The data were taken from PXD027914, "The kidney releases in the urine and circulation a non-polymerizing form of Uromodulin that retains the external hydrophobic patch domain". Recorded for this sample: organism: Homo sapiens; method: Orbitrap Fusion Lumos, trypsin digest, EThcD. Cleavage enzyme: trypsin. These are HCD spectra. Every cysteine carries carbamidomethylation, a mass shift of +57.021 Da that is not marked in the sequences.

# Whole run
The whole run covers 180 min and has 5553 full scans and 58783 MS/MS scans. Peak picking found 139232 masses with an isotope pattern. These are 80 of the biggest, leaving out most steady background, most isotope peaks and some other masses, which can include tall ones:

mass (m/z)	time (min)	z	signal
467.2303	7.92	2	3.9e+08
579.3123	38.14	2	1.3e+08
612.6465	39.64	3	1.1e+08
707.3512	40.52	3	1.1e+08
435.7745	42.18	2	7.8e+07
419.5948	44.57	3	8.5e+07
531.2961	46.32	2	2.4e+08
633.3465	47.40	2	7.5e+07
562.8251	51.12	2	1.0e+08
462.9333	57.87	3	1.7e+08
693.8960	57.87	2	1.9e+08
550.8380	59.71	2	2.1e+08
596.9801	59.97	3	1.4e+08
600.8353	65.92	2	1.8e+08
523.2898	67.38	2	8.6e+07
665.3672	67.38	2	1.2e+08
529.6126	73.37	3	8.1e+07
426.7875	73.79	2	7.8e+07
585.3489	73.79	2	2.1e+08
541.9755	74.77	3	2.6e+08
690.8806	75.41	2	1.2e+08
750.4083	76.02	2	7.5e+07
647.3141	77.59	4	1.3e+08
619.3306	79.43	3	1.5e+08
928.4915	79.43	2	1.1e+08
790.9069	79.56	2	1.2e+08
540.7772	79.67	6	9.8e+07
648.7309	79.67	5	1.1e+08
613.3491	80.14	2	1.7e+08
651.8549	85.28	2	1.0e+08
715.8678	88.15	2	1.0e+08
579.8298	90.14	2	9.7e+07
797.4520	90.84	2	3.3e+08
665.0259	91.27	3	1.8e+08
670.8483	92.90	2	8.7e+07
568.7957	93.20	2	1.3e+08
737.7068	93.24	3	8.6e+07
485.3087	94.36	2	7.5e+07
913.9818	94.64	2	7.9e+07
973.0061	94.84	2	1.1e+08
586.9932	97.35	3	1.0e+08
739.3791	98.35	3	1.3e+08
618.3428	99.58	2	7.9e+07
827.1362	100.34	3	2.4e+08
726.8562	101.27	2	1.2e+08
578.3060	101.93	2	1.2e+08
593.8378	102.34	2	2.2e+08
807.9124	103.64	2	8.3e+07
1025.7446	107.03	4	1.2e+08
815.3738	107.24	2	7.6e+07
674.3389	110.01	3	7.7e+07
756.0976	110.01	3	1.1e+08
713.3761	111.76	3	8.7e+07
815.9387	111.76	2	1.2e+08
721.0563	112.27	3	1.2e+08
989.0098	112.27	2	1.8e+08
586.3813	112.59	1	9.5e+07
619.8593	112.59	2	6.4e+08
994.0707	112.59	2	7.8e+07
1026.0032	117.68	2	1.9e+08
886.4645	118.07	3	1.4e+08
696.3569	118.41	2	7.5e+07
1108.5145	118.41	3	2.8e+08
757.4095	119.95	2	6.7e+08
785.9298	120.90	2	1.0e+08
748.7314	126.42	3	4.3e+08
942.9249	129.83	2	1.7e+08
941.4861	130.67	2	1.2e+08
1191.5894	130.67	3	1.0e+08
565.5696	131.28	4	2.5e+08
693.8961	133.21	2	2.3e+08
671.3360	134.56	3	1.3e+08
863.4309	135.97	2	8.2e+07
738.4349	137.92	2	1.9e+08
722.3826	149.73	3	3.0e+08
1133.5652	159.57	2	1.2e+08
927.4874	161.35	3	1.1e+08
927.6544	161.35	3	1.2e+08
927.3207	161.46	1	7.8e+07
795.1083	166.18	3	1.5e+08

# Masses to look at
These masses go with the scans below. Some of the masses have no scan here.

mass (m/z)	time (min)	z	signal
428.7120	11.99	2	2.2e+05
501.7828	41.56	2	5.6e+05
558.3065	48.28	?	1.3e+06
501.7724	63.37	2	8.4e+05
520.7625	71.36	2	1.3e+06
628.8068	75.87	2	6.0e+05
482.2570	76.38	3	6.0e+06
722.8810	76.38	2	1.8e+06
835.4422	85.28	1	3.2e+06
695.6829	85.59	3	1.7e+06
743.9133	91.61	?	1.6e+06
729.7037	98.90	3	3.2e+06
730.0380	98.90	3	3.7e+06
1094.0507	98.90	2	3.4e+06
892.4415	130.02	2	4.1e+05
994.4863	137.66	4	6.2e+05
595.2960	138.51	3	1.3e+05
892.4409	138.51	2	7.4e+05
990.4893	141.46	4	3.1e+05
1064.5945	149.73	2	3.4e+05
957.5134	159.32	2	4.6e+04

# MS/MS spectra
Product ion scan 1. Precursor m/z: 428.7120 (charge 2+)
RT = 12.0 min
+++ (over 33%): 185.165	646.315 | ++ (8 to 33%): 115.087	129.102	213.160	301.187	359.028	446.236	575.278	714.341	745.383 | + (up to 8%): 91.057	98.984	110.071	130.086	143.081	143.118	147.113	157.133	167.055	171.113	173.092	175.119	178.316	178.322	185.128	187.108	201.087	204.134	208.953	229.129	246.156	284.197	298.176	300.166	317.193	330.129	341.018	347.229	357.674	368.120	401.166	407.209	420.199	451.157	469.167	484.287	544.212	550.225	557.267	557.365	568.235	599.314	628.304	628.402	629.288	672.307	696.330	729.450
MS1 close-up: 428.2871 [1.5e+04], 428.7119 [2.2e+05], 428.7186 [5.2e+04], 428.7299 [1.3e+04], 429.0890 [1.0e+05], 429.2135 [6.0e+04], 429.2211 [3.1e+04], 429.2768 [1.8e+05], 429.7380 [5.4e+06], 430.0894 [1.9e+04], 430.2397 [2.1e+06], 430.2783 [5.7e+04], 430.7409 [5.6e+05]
Labelled peaks: {"y1 +K": 147.113, "y3 +TV": 347.229, "y4 +H": 484.287, "y5 +D": 599.314, "y6 +D": 714.341, "y6++": 357.674, "b1 +[+43.0058]-V": 143.081, "y1-H2O": 129.102, "y1-NH3": 130.086, "y6-H2O": 696.330, "a1": 115.087, "precursor-NH3++": 420.199, "imm H": 110.071}
Best candidate: [+43.0058]-VDDHTVK
How sure: 40%
Could also be: none

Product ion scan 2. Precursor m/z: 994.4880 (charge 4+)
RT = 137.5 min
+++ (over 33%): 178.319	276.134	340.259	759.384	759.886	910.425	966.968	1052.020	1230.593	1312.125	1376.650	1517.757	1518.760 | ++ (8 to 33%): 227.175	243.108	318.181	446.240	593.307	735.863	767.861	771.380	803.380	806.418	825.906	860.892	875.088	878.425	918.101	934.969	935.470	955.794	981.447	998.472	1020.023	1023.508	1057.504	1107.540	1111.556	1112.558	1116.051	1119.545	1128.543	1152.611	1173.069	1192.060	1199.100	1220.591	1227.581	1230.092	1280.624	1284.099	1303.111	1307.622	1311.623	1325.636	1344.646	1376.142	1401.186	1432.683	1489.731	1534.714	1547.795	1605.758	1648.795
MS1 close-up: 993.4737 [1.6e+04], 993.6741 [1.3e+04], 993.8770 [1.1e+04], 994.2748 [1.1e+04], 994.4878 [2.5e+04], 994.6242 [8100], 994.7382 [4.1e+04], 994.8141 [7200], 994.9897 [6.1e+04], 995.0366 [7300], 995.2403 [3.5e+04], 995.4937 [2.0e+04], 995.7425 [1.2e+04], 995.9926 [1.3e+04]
Labelled peaks: {"y7": 806.418, "y14": 1534.714, "y14++": 767.861, "y15 +A": 1605.758, "y15++": 803.380, "y16++ +D": 860.892, "y17++ +V": 910.425, "y18++ +I": 966.968, "y19++ +I": 1023.508, "y20++ +G": 1052.020, "y21++ +Q": 1116.051, "y22++ +N": 1173.069, "y23++ +N": 1230.092, "y24++ +Y": 1311.623, "y25++ +E": 1376.142, "y26++ +L": 1432.683, "b3 +GLF": 318.181, "b4 +Q": 446.240, "b5 +F": 593.307, "b9": 998.472, "b10 +L": 1111.556, "y14-CH4SO++": 735.863, "y15-CH4SO++": 771.380, "y17-CH4SO++": 878.425, "y18-CH4SO++": 934.969, "y20-CH4SO++": 1020.023, "y21-NH3++": 1107.540, "y24-NH3++": 1303.111, "b9-NH3": 981.447, "precursor+++": 1325.636, "internal-GNA": 243.108, "y18-CH4SO++ isotope": 935.470, "b10 isotope": 1112.558, "y23++ isotope": 1230.593, "y24++ isotope": 1312.125, "y25++ isotope": 1376.650}
Best candidate: GLFQFYGNALLEYNNQGIIVDAPKDESGDRAEVGM[+15.9949]K
How sure: 99%
Could also be: none

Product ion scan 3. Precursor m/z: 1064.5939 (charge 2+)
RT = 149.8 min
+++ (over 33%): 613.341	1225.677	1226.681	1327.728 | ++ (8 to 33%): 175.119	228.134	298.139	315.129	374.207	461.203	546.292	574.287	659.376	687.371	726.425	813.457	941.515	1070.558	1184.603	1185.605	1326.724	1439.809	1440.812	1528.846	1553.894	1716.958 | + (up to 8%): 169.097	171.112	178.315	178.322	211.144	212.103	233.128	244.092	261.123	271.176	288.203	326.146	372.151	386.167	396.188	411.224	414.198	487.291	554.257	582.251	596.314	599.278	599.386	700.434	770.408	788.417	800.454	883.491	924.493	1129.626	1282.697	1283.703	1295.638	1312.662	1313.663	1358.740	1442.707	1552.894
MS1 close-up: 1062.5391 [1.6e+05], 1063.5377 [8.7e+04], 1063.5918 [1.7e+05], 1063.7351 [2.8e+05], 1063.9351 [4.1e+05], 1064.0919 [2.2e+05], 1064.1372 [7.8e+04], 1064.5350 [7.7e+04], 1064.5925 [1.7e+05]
Labelled peaks: no ion series assigned
Best candidate: unidentified
Part of the spectrum fits: LPAEYLITPGELETPTLLR, charge 2, m/z 1063.59; its peaks: y1 175.119, b2 211.144, y2 288.203, b4 411.224, b5 574.287, y5 599.386, b6 687.371, y6 700.434, b7 800.454, y11 1225.677, y12 1326.724, y13 1439.809, y14 1552.894

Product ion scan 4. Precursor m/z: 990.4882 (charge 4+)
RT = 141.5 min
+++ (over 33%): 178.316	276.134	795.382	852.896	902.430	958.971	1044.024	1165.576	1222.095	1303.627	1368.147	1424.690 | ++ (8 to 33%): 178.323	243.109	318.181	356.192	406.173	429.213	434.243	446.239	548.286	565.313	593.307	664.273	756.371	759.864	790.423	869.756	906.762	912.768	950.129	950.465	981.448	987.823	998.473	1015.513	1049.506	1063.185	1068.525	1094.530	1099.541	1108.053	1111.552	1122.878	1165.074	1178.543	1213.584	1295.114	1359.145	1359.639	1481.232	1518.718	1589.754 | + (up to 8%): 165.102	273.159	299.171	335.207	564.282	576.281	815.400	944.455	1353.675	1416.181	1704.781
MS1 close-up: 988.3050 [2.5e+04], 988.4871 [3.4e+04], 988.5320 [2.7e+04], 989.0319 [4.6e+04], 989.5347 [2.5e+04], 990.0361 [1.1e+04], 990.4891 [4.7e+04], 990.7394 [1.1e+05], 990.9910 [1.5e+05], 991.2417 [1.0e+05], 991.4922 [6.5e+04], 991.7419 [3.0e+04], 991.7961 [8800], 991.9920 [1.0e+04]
Relative to scan 2, the neutral mass is about 16.00 Da lighter. Shared peaks include scan 2's b3, b4, b5, b9 and b10. Shifted by that mass, divided by the ion's charge: that scan's y7 to 790.423, y14 to 1518.718, y14++ to 759.864, y15 to 1589.754, y15++ to 795.382.
Labelled peaks: {"y4": 434.243, "y7 +RAE": 790.423, "y10 +SGD": 1049.506, "y11 +E": 1178.543, "y14 +PKD": 1518.718, "y14++": 759.864, "y15 +A": 1589.754, "y15++": 795.382, "y16 +D": 1704.781, "y16++": 852.896, "y17++ +V": 902.430, "y18++ +I": 958.971, "y19++ +I": 1015.513, "y20++ +G": 1044.024, "y21++ +Q": 1108.053, "y22++ +N": 1165.074, "y23++ +N": 1222.095, "y24++ +Y": 1303.627, "y25++ +E": 1368.147, "y26++ +L": 1424.690, "y26+++": 950.129, "y27++ +L": 1481.232, "y27+++": 987.823, "y30+++ +GNA": 1068.525, "y31+++ +Y": 1122.878, "b3 +GLF": 318.181, "b4 +Q": 446.239, "b5 +F": 593.307, "b6 +Y": 756.371, "b9 +GNA": 998.473, "b10 +L": 1111.552, "b12 +LE": 1353.675, "y9-H2O": 944.455, "y18-NH3++": 950.465, "y21-NH3++": 1099.541, "y23-NH3++": 1213.584, "y24-NH3++": 1295.114, "y25-H2O++": 1359.145, "y25-NH3++": 1359.639, "y26-NH3++": 1416.181, "b4-NH3": 429.213, "b5-NH3": 576.281, "b9-NH3": 981.448, "b10-NH3": 1094.530, "a5": 565.313, "internal-NQ": 243.109, "internal-FQ": 276.134, "internal-NAL": 299.171, "internal-GNAL": 356.192, "internal-YGNA": 406.173, "y22++ isotope": 1165.576}
Best candidate: GLFQFYGNALLEYNNQGIIVDAPKDESGDRAEVGMK
How sure: 99%
Could also be: none

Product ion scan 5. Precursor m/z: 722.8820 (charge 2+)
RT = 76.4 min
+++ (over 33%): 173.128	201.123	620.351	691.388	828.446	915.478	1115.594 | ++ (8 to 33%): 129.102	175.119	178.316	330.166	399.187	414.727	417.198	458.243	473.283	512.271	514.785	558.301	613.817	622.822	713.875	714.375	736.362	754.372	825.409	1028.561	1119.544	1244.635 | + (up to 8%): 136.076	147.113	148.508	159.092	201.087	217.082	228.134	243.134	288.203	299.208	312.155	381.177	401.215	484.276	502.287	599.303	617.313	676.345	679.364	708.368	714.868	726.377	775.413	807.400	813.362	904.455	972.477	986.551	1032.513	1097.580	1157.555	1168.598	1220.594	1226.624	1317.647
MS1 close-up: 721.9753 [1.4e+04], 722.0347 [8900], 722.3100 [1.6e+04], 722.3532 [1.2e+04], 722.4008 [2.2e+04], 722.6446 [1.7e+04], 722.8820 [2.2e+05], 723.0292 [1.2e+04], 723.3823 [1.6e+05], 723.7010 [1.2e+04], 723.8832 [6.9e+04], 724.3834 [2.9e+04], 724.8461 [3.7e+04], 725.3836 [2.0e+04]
Labelled peaks: {"y1 +R": 175.119, "y2 +I": 288.203, "y4 +GQ": 473.283, "y5 +F": 620.351, "y6 +A": 691.388, "y7 +H": 828.446, "y7++": 414.727, "y8 +S": 915.478, "y8++": 458.243, "y9 +L": 1028.561, "y9++": 514.785, "y10 +S": 1115.594, "y10++": 558.301, "y11 +E": 1244.635, "y11++": 622.822, "y12++ +L": 679.364, "b2 +SL": 201.123, "b3 +E": 330.166, "b4 +S": 417.198, "b6 +LS": 617.313, "b7 +H": 754.372, "b8 +A": 825.409, "b9 +F": 972.477, "b11 +GQ": 1157.555, "y10-H2O": 1097.580, "y11-H2O": 1226.624, "y11-H2O++": 613.817, "b3-H2O": 312.155, "b4-H2O": 399.187, "b5-H2O": 512.271, "b6-H2O": 599.303, "b7-H2O": 736.362, "b8-H2O": 807.400, "a2": 173.128, "a7": 726.377, "precursor-H2O++": 713.875, "internal-ES": 217.082, "internal-LE": 243.134, "precursor-H2O++ isotope": 714.375}
Best candidate: SLESLSHAFGQIR
How sure: 90%
Could also be: SIESLSHAFGQIR 10%
Likely interfering peptide: VGAVSQEVVEAMAR, charge 2, m/z 723.37; its peaks: b3 228.134, y6 676.345, y7 775.413, y8 904.455, y9 1032.513, y10 1119.544

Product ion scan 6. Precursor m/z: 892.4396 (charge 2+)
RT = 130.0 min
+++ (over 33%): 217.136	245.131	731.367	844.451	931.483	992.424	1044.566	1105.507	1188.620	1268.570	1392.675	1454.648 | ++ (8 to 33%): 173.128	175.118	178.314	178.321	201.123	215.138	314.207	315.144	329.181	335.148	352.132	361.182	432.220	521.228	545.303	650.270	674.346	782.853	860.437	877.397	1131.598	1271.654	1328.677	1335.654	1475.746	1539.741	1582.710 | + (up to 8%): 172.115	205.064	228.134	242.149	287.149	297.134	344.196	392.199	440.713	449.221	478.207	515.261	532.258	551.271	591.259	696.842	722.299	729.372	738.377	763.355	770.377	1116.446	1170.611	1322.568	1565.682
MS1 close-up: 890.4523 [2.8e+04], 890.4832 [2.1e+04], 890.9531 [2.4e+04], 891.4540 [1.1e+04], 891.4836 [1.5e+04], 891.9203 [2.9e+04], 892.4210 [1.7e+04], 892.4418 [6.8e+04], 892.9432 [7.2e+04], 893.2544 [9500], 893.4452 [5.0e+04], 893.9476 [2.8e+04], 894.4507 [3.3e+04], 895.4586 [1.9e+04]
Labelled peaks: {"y1 +R": 175.118, "y3 +GE": 361.182, "y4 +A": 432.220, "y5 +L": 545.303, "y6 +E": 674.346, "y7 +G": 731.367, "y8 +L": 844.451, "y9 +S": 931.483, "y10 +L": 1044.566, "y11 +S": 1131.598, "y12 +G": 1188.620, "y13 +M[+15.9949]": 1335.654, "y14 +G": 1392.675, "y14++": 696.842, "y15 +F": 1539.741, "y15++": 770.377, "b2 +ML": 245.131, "b3 +F": 392.199, "b4 +G": 449.221, "y12-H2O": 1170.611, "y13-CH4SO": 1271.654, "y14-CH4SO": 1328.677, "y15-CH4SO": 1475.746, "y15-CH4SO++": 738.377, "b5-CH4SO": 532.258, "b7-H2O": 722.299, "a2": 217.136, "precursor-CH4SO++": 860.437, "internal-GM[+15.9949]": 205.064, "internal-LAG": 242.149, "internal-LSL": 314.207, "internal-FGM[+15.9949]": 352.132}
Best candidate: MLFGM[+15.9949]GSLSLGELAGER
How sure: 99%
Could also be: none
Likely interfering peptide: TVQWYLDNLEWCR, charge 2, m/z 891.92; its peaks: b2 201.123, b3 329.181, y2 335.148, b4 515.261, y3 521.228, y4 650.270, y5 763.355, y6 877.397, y7 992.424, y8 1105.507, y9 1268.570, y10 1454.648, y11 1582.710

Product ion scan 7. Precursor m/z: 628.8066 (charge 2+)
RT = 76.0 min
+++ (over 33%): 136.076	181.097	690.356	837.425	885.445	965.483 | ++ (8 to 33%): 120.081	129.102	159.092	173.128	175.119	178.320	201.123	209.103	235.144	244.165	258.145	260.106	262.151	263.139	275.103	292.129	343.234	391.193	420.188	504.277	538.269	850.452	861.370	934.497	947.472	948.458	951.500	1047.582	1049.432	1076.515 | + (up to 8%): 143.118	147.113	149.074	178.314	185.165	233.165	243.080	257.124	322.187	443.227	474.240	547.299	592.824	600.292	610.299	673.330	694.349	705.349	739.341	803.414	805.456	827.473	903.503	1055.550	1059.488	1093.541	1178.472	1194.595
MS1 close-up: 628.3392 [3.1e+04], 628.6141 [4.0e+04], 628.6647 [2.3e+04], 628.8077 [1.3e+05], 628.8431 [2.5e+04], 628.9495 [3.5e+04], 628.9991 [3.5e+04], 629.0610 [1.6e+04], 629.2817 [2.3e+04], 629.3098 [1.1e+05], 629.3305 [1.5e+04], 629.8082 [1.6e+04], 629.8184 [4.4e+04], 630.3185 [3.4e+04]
Labelled peaks: {"y1 +R": 175.119, "y2 +S": 262.151, "y3 +E": 391.193, "y4 +L": 504.277, "y5 +W": 690.356, "y6 +F": 837.425, "y7 +Q": 965.483, "y8 +Q": 1093.541, "b2 +YQ": 292.129, "b3 +Q": 420.188, "y5-NH3": 673.330, "y7-H2O": 947.472, "y7-NH3": 948.458, "y7-H2O++": 474.240, "y8-NH3": 1076.515, "y8-H2O++": 538.269, "b2-NH3": 275.103, "internal-QQ": 257.124, "imm F": 120.081, "imm Y": 136.076, "imm W": 159.092}
Best candidate: YQQFWLESR
How sure: 99%
Could also be: none

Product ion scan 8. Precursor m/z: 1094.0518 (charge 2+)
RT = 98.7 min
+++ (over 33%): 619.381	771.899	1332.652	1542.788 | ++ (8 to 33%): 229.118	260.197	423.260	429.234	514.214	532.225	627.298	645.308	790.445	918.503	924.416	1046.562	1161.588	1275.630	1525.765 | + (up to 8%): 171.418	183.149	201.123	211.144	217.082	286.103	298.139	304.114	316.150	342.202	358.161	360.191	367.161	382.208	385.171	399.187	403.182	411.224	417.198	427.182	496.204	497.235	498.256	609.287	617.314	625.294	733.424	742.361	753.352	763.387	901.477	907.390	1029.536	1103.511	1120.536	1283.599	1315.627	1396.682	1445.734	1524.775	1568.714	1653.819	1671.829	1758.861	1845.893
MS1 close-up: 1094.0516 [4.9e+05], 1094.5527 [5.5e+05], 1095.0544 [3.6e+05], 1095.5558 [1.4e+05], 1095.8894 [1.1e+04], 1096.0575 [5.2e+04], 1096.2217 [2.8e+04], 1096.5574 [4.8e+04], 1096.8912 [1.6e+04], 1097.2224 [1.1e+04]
Labelled peaks: {"y2 +LK": 260.197, "y3 +Y": 423.260, "y5 +PV": 619.381, "y6 +N": 733.424, "y7 +G": 790.445, "y8 +Q": 918.503, "y9 +Q": 1046.562, "y10 +D": 1161.588, "y11 +N": 1275.630, "y12 +G": 1332.652, "y13 +L": 1445.734, "y14 +P": 1542.788, "y14++": 771.899, "y15 +E": 1671.829, "y16 +S": 1758.861, "y17 +S": 1845.893, "b2 +ID": 229.118, "b3 +I": 342.202, "b4 +S": 429.234, "b6 +SE": 645.308, "b7 +P": 742.361, "b15": 1568.714, "y8-NH3": 901.477, "y9-NH3": 1029.536, "y12-NH3": 1315.627, "y14-H2O": 1524.775, "y14-NH3": 1525.765, "y14-NH3++": 763.387, "y15-H2O": 1653.819, "b4-H2O": 411.224, "b5-H2O": 498.256, "b6-H2O": 627.298, "a2": 201.123, "a6": 617.314, "internal-PL-CO": 183.149, "internal-PL": 211.144, "internal-SE": 217.082, "internal-SSE-H2O": 286.103, "internal-DIS-H2O": 298.139, "internal-SSE": 304.114, "internal-DIS": 316.150, "internal-PVY": 360.191, "internal-PLGN": 382.208, "internal-DISS": 403.182, "internal-ISSE": 417.198, "internal-PLGND": 497.235, "internal-PLGNDQ": 625.294}
Best candidate: IDISSEPLGNDQQGNPVYLK
How sure: 99%
Could also be: none

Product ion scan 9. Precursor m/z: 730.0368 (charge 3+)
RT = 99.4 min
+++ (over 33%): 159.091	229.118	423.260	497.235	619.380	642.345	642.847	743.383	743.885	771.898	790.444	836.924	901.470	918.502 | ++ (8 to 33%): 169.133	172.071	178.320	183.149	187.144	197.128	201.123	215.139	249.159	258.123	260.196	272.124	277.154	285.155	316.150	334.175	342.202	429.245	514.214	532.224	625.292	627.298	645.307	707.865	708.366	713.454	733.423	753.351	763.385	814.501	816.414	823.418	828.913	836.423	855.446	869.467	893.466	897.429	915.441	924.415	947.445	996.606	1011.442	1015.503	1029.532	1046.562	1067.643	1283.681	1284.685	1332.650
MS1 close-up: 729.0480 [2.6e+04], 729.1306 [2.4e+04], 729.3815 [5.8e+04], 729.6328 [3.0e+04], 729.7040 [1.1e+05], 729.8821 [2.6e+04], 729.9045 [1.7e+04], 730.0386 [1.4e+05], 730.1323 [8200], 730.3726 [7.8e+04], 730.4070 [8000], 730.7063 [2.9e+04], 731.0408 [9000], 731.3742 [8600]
Labelled peaks: {"y2 +LK": 260.196, "y3 +Y": 423.260, "y5 +PV": 619.380, "y6 +N": 733.423, "y7 +G": 790.444, "y8 +Q": 918.502, "y9 +Q": 1046.562, "y12 +GND": 1332.650, "y14++ +PL": 771.898, "y15++ +E": 836.423, "b2 +ID": 229.118, "b3 +I": 342.202, "b6 +SSE": 645.307, "b8 +PL": 855.446, "y8-NH3": 901.470, "y9-NH3": 1029.532, "y14-NH3++": 763.385, "b6-H2O": 627.298, "a2": 201.123, "internal-PV-CO": 169.133, "internal-GN": 172.071, "internal-PV": 197.128, "internal-YL-CO": 249.159, "internal-YL": 277.154, "internal-LGN": 285.155, "internal-DIS": 316.150, "internal-PLGND": 497.235, "internal-PLGNDQ": 625.292, "y15++ isotope": 836.924}
Best candidate: IDISSEPLGNDQQGNPVYLK isolated at M+1
How sure: 99%
Could also be: none

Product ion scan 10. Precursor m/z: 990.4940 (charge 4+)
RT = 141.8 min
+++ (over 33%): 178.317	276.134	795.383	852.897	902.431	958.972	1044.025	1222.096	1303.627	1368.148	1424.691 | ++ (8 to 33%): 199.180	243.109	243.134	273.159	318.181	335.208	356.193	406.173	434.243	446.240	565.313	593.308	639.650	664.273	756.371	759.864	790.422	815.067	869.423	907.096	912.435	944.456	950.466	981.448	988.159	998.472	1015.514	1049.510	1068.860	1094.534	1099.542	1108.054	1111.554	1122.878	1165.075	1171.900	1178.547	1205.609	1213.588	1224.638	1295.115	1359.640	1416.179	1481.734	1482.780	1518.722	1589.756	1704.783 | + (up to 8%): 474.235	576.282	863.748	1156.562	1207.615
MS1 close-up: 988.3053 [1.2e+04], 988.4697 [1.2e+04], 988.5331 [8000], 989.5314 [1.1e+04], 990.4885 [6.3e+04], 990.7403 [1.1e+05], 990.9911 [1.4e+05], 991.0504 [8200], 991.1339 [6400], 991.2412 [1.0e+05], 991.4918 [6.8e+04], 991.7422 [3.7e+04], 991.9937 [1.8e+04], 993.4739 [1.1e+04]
The same precursor as scan 4 and at about the same time. Shared peaks include scan 4's y20++, y21++, y22++, y23++, y24++, y25++, y26++ and y31+++.
Labelled peaks: {"y4": 434.243, "y7 +RAE": 790.422, "y10 +SGD": 1049.510, "y11 +E": 1178.547, "y14 +PKD": 1518.722, "y14++": 759.864, "y15 +A": 1589.756, "y15++": 795.383, "y16 +D": 1704.783, "y16++": 852.897, "y17++ +V": 902.431, "y18++ +I": 958.972, "y18+++": 639.650, "y19++ +I": 1015.514, "y20++ +G": 1044.025, "y21++ +Q": 1108.054, "y22++ +N": 1165.075, "y23++ +N": 1222.096, "y23+++": 815.067, "y24++ +Y": 1303.627, "y24+++": 869.423, "y25++ +E": 1368.148, "y25+++": 912.435, "y26++ +L": 1424.691, "y31+++": 1122.878, "y32+++ +F": 1171.900, "b3 +GLF": 318.181, "b4 +Q": 446.240, "b5 +F": 593.308, "b6 +Y": 756.371, "b9 +GNA": 998.472, "b10 +L": 1111.554, "b11 +L": 1224.638, "y9-H2O": 944.456, "y18-NH3++": 950.466, "y21-NH3++": 1099.542, "y22-NH3++": 1156.562, "y23-NH3++": 1213.588, "y24-NH3++": 1295.115, "y25-NH3++": 1359.640, "y26-NH3++": 1416.179, "b5-NH3": 576.282, "b9-NH3": 981.448, "b10-NH3": 1094.534, "b11-NH3": 1207.615, "a5": 565.313, "internal-NQ": 243.109, "internal-LE": 243.134, "internal-FQ": 276.134, "internal-GNAL": 356.193, "internal-YGNA": 406.173}
Best candidate: GLFQFYGNALLEYNNQGIIVDAPKDESGDRAEVGMK
How sure: 90%
Could also be: none

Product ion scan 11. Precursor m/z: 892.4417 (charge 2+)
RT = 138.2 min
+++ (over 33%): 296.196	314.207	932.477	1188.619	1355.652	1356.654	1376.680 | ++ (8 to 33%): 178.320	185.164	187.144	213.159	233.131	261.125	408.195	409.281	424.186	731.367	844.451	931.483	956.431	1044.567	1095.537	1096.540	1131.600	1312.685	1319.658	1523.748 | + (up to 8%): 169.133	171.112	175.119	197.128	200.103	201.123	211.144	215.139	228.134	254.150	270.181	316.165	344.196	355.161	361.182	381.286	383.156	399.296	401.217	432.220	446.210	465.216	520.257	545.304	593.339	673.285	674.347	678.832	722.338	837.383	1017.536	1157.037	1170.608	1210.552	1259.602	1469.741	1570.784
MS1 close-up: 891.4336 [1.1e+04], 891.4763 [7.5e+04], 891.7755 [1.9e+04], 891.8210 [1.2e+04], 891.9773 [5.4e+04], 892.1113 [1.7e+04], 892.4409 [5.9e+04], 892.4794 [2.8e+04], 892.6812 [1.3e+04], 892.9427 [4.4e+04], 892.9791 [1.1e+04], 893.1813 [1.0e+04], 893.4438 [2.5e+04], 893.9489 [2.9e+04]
The same precursor as scan 6, but 8 min later. A modification may sit on another residue here, which would move the fragments between the two sites. Recurring here: scan 6's y5, y6, y7, y8, y9, y10, y11 and y12.
Labelled peaks: {"y1 +R": 175.119, "y3 +GE": 361.182, "y4 +A": 432.220, "y5 +L": 545.304, "y6 +E": 674.347, "y7 +G": 731.367, "y8 +L": 844.451, "y9 +S": 931.483, "y10 +L": 1044.567, "y11 +S": 1131.600, "y12 +G": 1188.619, "y13 +M": 1319.658, "y14 +G": 1376.680, "y15 +F": 1523.748, "b2 +M[+15.9949]L": 261.125, "b3 +F": 408.195, "b4 +G": 465.216, "y12-H2O": 1170.608, "b2-CH4SO": 197.128, "b3-CH4SO": 344.196, "b4-CH4SO": 401.217, "a2": 233.131, "internal-LG": 171.112, "internal-SL": 201.123}
Best candidate: M[+15.9949]LFGMGSLSLGELAGER
How sure: 99%
Could also be: none
Likely interfering peptide: LVTIPYYPLSDEMLK, charge 2, m/z 891.48; its peaks: b2 213.159, b3 314.207, y6 722.338, y8 932.477, y9 1095.537, y11 1355.652

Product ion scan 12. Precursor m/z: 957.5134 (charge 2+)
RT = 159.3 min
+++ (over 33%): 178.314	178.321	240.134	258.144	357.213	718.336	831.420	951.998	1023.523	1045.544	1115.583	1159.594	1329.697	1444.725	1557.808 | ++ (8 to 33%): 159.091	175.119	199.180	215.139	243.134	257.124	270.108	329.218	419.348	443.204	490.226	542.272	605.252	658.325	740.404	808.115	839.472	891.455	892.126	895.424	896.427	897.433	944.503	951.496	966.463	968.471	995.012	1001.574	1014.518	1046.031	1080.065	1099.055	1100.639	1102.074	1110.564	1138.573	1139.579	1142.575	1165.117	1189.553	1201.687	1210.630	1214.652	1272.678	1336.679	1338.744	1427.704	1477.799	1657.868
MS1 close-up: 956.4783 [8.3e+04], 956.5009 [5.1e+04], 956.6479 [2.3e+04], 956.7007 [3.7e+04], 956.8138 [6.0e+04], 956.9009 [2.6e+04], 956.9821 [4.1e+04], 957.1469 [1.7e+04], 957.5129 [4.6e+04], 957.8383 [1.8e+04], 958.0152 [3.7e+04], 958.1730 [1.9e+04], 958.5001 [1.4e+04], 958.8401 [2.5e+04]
Labelled peaks: {"y1 +R": 175.119, "y4 +EAD": 490.226, "y5 +D": 605.252, "y6 +L": 718.336, "y7 +I": 831.420, "y8 +L": 944.503, "y9 +T": 1045.544, "y10 +N": 1159.594, "y11 +L": 1272.678, "y12 +G": 1329.697, "y13 +D": 1444.725, "y14 +L": 1557.808, "b3 +GSL": 258.144, "b4 +V": 357.213, "y10-NH3": 1142.575, "y13-NH3": 1427.704, "b3-H2O": 240.134, "a4": 329.218, "internal-TL": 215.139}
Best candidate: GSLVLDGLNTLILDEADR
How sure: 99%
Could also be: none
Likely interfering peptide: AGQWVVAIGSPFGFDHTVTQGIVSAIGR, charge 3, m/z 957.50; its peaks: b3 257.124, b4 443.204, b5 542.272, y10 1001.574, y11 1100.639, y12 1201.687, y13 1338.744, y16 1657.868

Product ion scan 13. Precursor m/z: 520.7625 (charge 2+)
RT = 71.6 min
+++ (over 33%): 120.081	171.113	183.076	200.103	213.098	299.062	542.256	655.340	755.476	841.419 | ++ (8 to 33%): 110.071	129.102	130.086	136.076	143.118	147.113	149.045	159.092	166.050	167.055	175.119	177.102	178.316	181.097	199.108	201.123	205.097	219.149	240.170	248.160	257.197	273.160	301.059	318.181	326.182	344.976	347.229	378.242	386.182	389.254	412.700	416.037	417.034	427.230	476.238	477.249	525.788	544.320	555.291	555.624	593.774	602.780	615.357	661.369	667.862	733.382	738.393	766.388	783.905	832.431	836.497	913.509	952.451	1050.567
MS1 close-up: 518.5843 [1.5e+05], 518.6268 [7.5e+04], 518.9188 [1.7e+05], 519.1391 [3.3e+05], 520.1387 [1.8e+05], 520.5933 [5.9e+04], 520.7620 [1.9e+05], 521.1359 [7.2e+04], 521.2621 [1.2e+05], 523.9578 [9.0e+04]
Labelled peaks: {"y2 +HG": 213.098, "y3 +L": 326.182, "y4 +T": 427.230, "y5 +D": 542.256, "y6 +L": 655.340, "y7 +W": 841.419, "b2 +AQ": 200.103, "b3 +W": 386.182, "y8-NH3": 952.451, "y8-H2O++": 476.238, "b2-NH3": 183.076, "imm H": 110.071, "imm W": 159.092}
Best candidate: AQWLDTLHG
How sure: 99%
Could also be: none
Likely interfering peptide: IGFVPTMGNLHSGHATLVTK, charge 4, m/z 520.78; its peaks: y1 147.113, b2 171.113, y2 248.160, b3 318.181, y3 347.229, y9 913.509, y10 1050.567

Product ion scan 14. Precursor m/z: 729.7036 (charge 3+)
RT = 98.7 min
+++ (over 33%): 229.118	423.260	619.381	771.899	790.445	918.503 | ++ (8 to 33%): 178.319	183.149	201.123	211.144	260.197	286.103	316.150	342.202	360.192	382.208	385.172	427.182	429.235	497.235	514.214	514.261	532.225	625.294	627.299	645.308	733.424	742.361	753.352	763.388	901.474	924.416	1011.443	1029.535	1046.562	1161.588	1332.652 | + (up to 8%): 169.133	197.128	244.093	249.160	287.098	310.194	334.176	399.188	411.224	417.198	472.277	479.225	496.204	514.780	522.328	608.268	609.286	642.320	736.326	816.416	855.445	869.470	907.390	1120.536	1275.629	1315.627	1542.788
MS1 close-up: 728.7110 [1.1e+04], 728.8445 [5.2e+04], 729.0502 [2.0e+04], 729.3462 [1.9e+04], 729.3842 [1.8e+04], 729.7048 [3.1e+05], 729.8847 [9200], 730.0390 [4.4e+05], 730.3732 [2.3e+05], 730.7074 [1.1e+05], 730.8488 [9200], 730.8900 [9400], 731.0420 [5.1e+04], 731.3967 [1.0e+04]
Same neutral mass as scan 8, at another charge and at about the same time. Recurring here: scan 8's y7, y8, y9, y10, y11, y12, y14 and y14++.
Labelled peaks: {"y2 +LK": 260.197, "y3 +Y": 423.260, "y4 +V": 522.328, "y5 +P": 619.381, "y5++": 310.194, "y6 +N": 733.424, "y7 +G": 790.445, "y8 +Q": 918.503, "y9 +Q": 1046.562, "y10 +D": 1161.588, "y11 +N": 1275.629, "y12 +G": 1332.652, "y14 +PL": 1542.788, "y14++": 771.899, "b2 +ID": 229.118, "b3 +I": 342.202, "b4 +S": 429.235, "b6 +SE": 645.308, "b7 +P": 742.361, "b8 +L": 855.445, "y8-NH3": 901.474, "y9-NH3": 1029.535, "y12-NH3": 1315.627, "y14-NH3++": 763.388, "b4-H2O": 411.224, "b6-H2O": 627.299, "a2": 201.123, "internal-PV-CO": 169.133, "internal-PL-CO": 183.149, "internal-PV": 197.128, "internal-PL": 211.144, "internal-DQ": 244.093, "internal-GND": 287.098, "internal-DIS": 316.150, "internal-PVY": 360.192, "internal-PLGN": 382.208, "internal-ISSE": 417.198, "internal-PLGND": 497.235, "internal-PLGNDQ": 625.294}
Best candidate: IDISSEPLGNDQQGNPVYLK
How sure: 99%
Could also be: none

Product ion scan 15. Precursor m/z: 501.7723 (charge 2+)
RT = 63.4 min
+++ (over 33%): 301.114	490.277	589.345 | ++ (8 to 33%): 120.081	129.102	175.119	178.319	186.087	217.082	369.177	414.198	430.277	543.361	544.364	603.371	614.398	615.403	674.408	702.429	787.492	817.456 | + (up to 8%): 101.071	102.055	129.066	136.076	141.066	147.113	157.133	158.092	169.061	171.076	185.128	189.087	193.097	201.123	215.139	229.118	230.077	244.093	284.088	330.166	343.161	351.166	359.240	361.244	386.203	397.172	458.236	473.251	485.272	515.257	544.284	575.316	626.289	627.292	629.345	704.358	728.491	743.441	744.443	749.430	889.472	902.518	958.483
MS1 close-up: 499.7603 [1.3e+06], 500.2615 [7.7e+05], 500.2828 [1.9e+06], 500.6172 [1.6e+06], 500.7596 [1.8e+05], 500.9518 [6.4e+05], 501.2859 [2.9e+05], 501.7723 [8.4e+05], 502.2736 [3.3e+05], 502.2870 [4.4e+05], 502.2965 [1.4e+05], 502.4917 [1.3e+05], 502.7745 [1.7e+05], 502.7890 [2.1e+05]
Labelled peaks: {"y1 +R": 175.119, "y4 +PFA": 490.277, "y5 +V": 589.345, "y6 +L": 702.429, "y7 +D": 817.456, "b2 +AN": 186.087, "b3 +D": 301.114, "b4 +L": 414.198, "y4-NH3": 473.251, "b2-NH3": 169.061, "b3-NH3": 284.088, "b4-NH3": 397.172, "a2": 158.092, "a4": 386.203, "internal-DL-CO": 201.123, "internal-DL": 229.118, "internal-ND": 230.077, "internal-NDL": 343.161, "imm F": 120.081}
Best candidate: ANDLVPFAR
How sure: 99%
Could also be: none
Likely interfering peptide: KRDDLQEAIAALR, charge 3, m/z 500.28; its peaks: y3 359.240, y4 430.277, b4 515.257, y5 543.361, y6 614.398, y7 743.441

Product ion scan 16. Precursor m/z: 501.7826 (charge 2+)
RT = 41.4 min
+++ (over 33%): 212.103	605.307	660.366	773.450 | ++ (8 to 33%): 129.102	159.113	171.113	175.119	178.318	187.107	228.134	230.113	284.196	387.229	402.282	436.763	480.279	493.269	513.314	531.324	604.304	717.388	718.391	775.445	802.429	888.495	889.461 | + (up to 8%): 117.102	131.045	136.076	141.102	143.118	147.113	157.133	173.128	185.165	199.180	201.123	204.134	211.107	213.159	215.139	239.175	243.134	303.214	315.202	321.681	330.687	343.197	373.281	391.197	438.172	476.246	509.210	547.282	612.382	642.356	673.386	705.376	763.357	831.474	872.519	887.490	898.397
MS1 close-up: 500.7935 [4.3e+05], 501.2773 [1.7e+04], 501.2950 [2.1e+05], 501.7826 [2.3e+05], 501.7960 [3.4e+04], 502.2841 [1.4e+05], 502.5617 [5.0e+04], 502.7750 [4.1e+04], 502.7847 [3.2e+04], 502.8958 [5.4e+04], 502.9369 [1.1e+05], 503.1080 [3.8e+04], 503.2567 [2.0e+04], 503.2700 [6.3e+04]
Labelled peaks: {"y1 +R": 175.119, "y2 +K": 303.214, "y3 +V": 402.282, "y4 +E": 531.324, "y5 +E": 660.366, "y5++": 330.687, "y6 +I": 773.450, "y6++": 387.229, "b3 +SAA": 230.113, "b4 +I": 343.197, "y4-H2O": 513.314, "y5-H2O": 642.356, "y5-H2O++": 321.681, "b3-H2O": 212.103, "a4": 315.202, "precursor-NH3++": 493.269, "internal-IE-CO": 215.139, "internal-IE": 243.134}
Best candidate: SAAIEEVKR
How sure: 99%
Could also be: none
Likely interfering peptide: IGLLGANGTGK, charge 2, m/z 500.79; its peaks: y1 147.113, b2 171.113, y2 204.134, b3 284.196, y5 476.246, y6 547.282, y7 604.304, y8 717.388, y10 887.490

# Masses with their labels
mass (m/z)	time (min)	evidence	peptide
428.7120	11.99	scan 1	[+43.0058]-VDDHTVK (only a guess)
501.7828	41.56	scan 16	SAAIEEVKR
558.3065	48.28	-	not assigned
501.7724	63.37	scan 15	ANDLVPFAR
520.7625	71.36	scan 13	AQWLDTLHG
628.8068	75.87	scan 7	YQQFWLESR
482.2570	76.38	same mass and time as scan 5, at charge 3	SLESLSHAFGQIR
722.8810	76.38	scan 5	SLESLSHAFGQIR
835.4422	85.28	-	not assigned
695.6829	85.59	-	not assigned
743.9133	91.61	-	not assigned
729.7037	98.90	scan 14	IDISSEPLGNDQQGNPVYLK
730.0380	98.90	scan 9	IDISSEPLGNDQQGNPVYLK isolated at M+1
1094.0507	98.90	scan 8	IDISSEPLGNDQQGNPVYLK
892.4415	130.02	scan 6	MLFGM[+15.9949]GSLSLGELAGER
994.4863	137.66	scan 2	GLFQFYGNALLEYNNQGIIVDAPKDESGDRAEVGM[+15.9949]K
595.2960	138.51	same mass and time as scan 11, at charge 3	M[+15.9949]LFGMGSLSLGELAGER
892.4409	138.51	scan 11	M[+15.9949]LFGMGSLSLGELAGER
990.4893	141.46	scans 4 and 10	GLFQFYGNALLEYNNQGIIVDAPKDESGDRAEVGMK
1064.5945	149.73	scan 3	not assigned
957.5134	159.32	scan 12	GSLVLDGLNTLILDEADR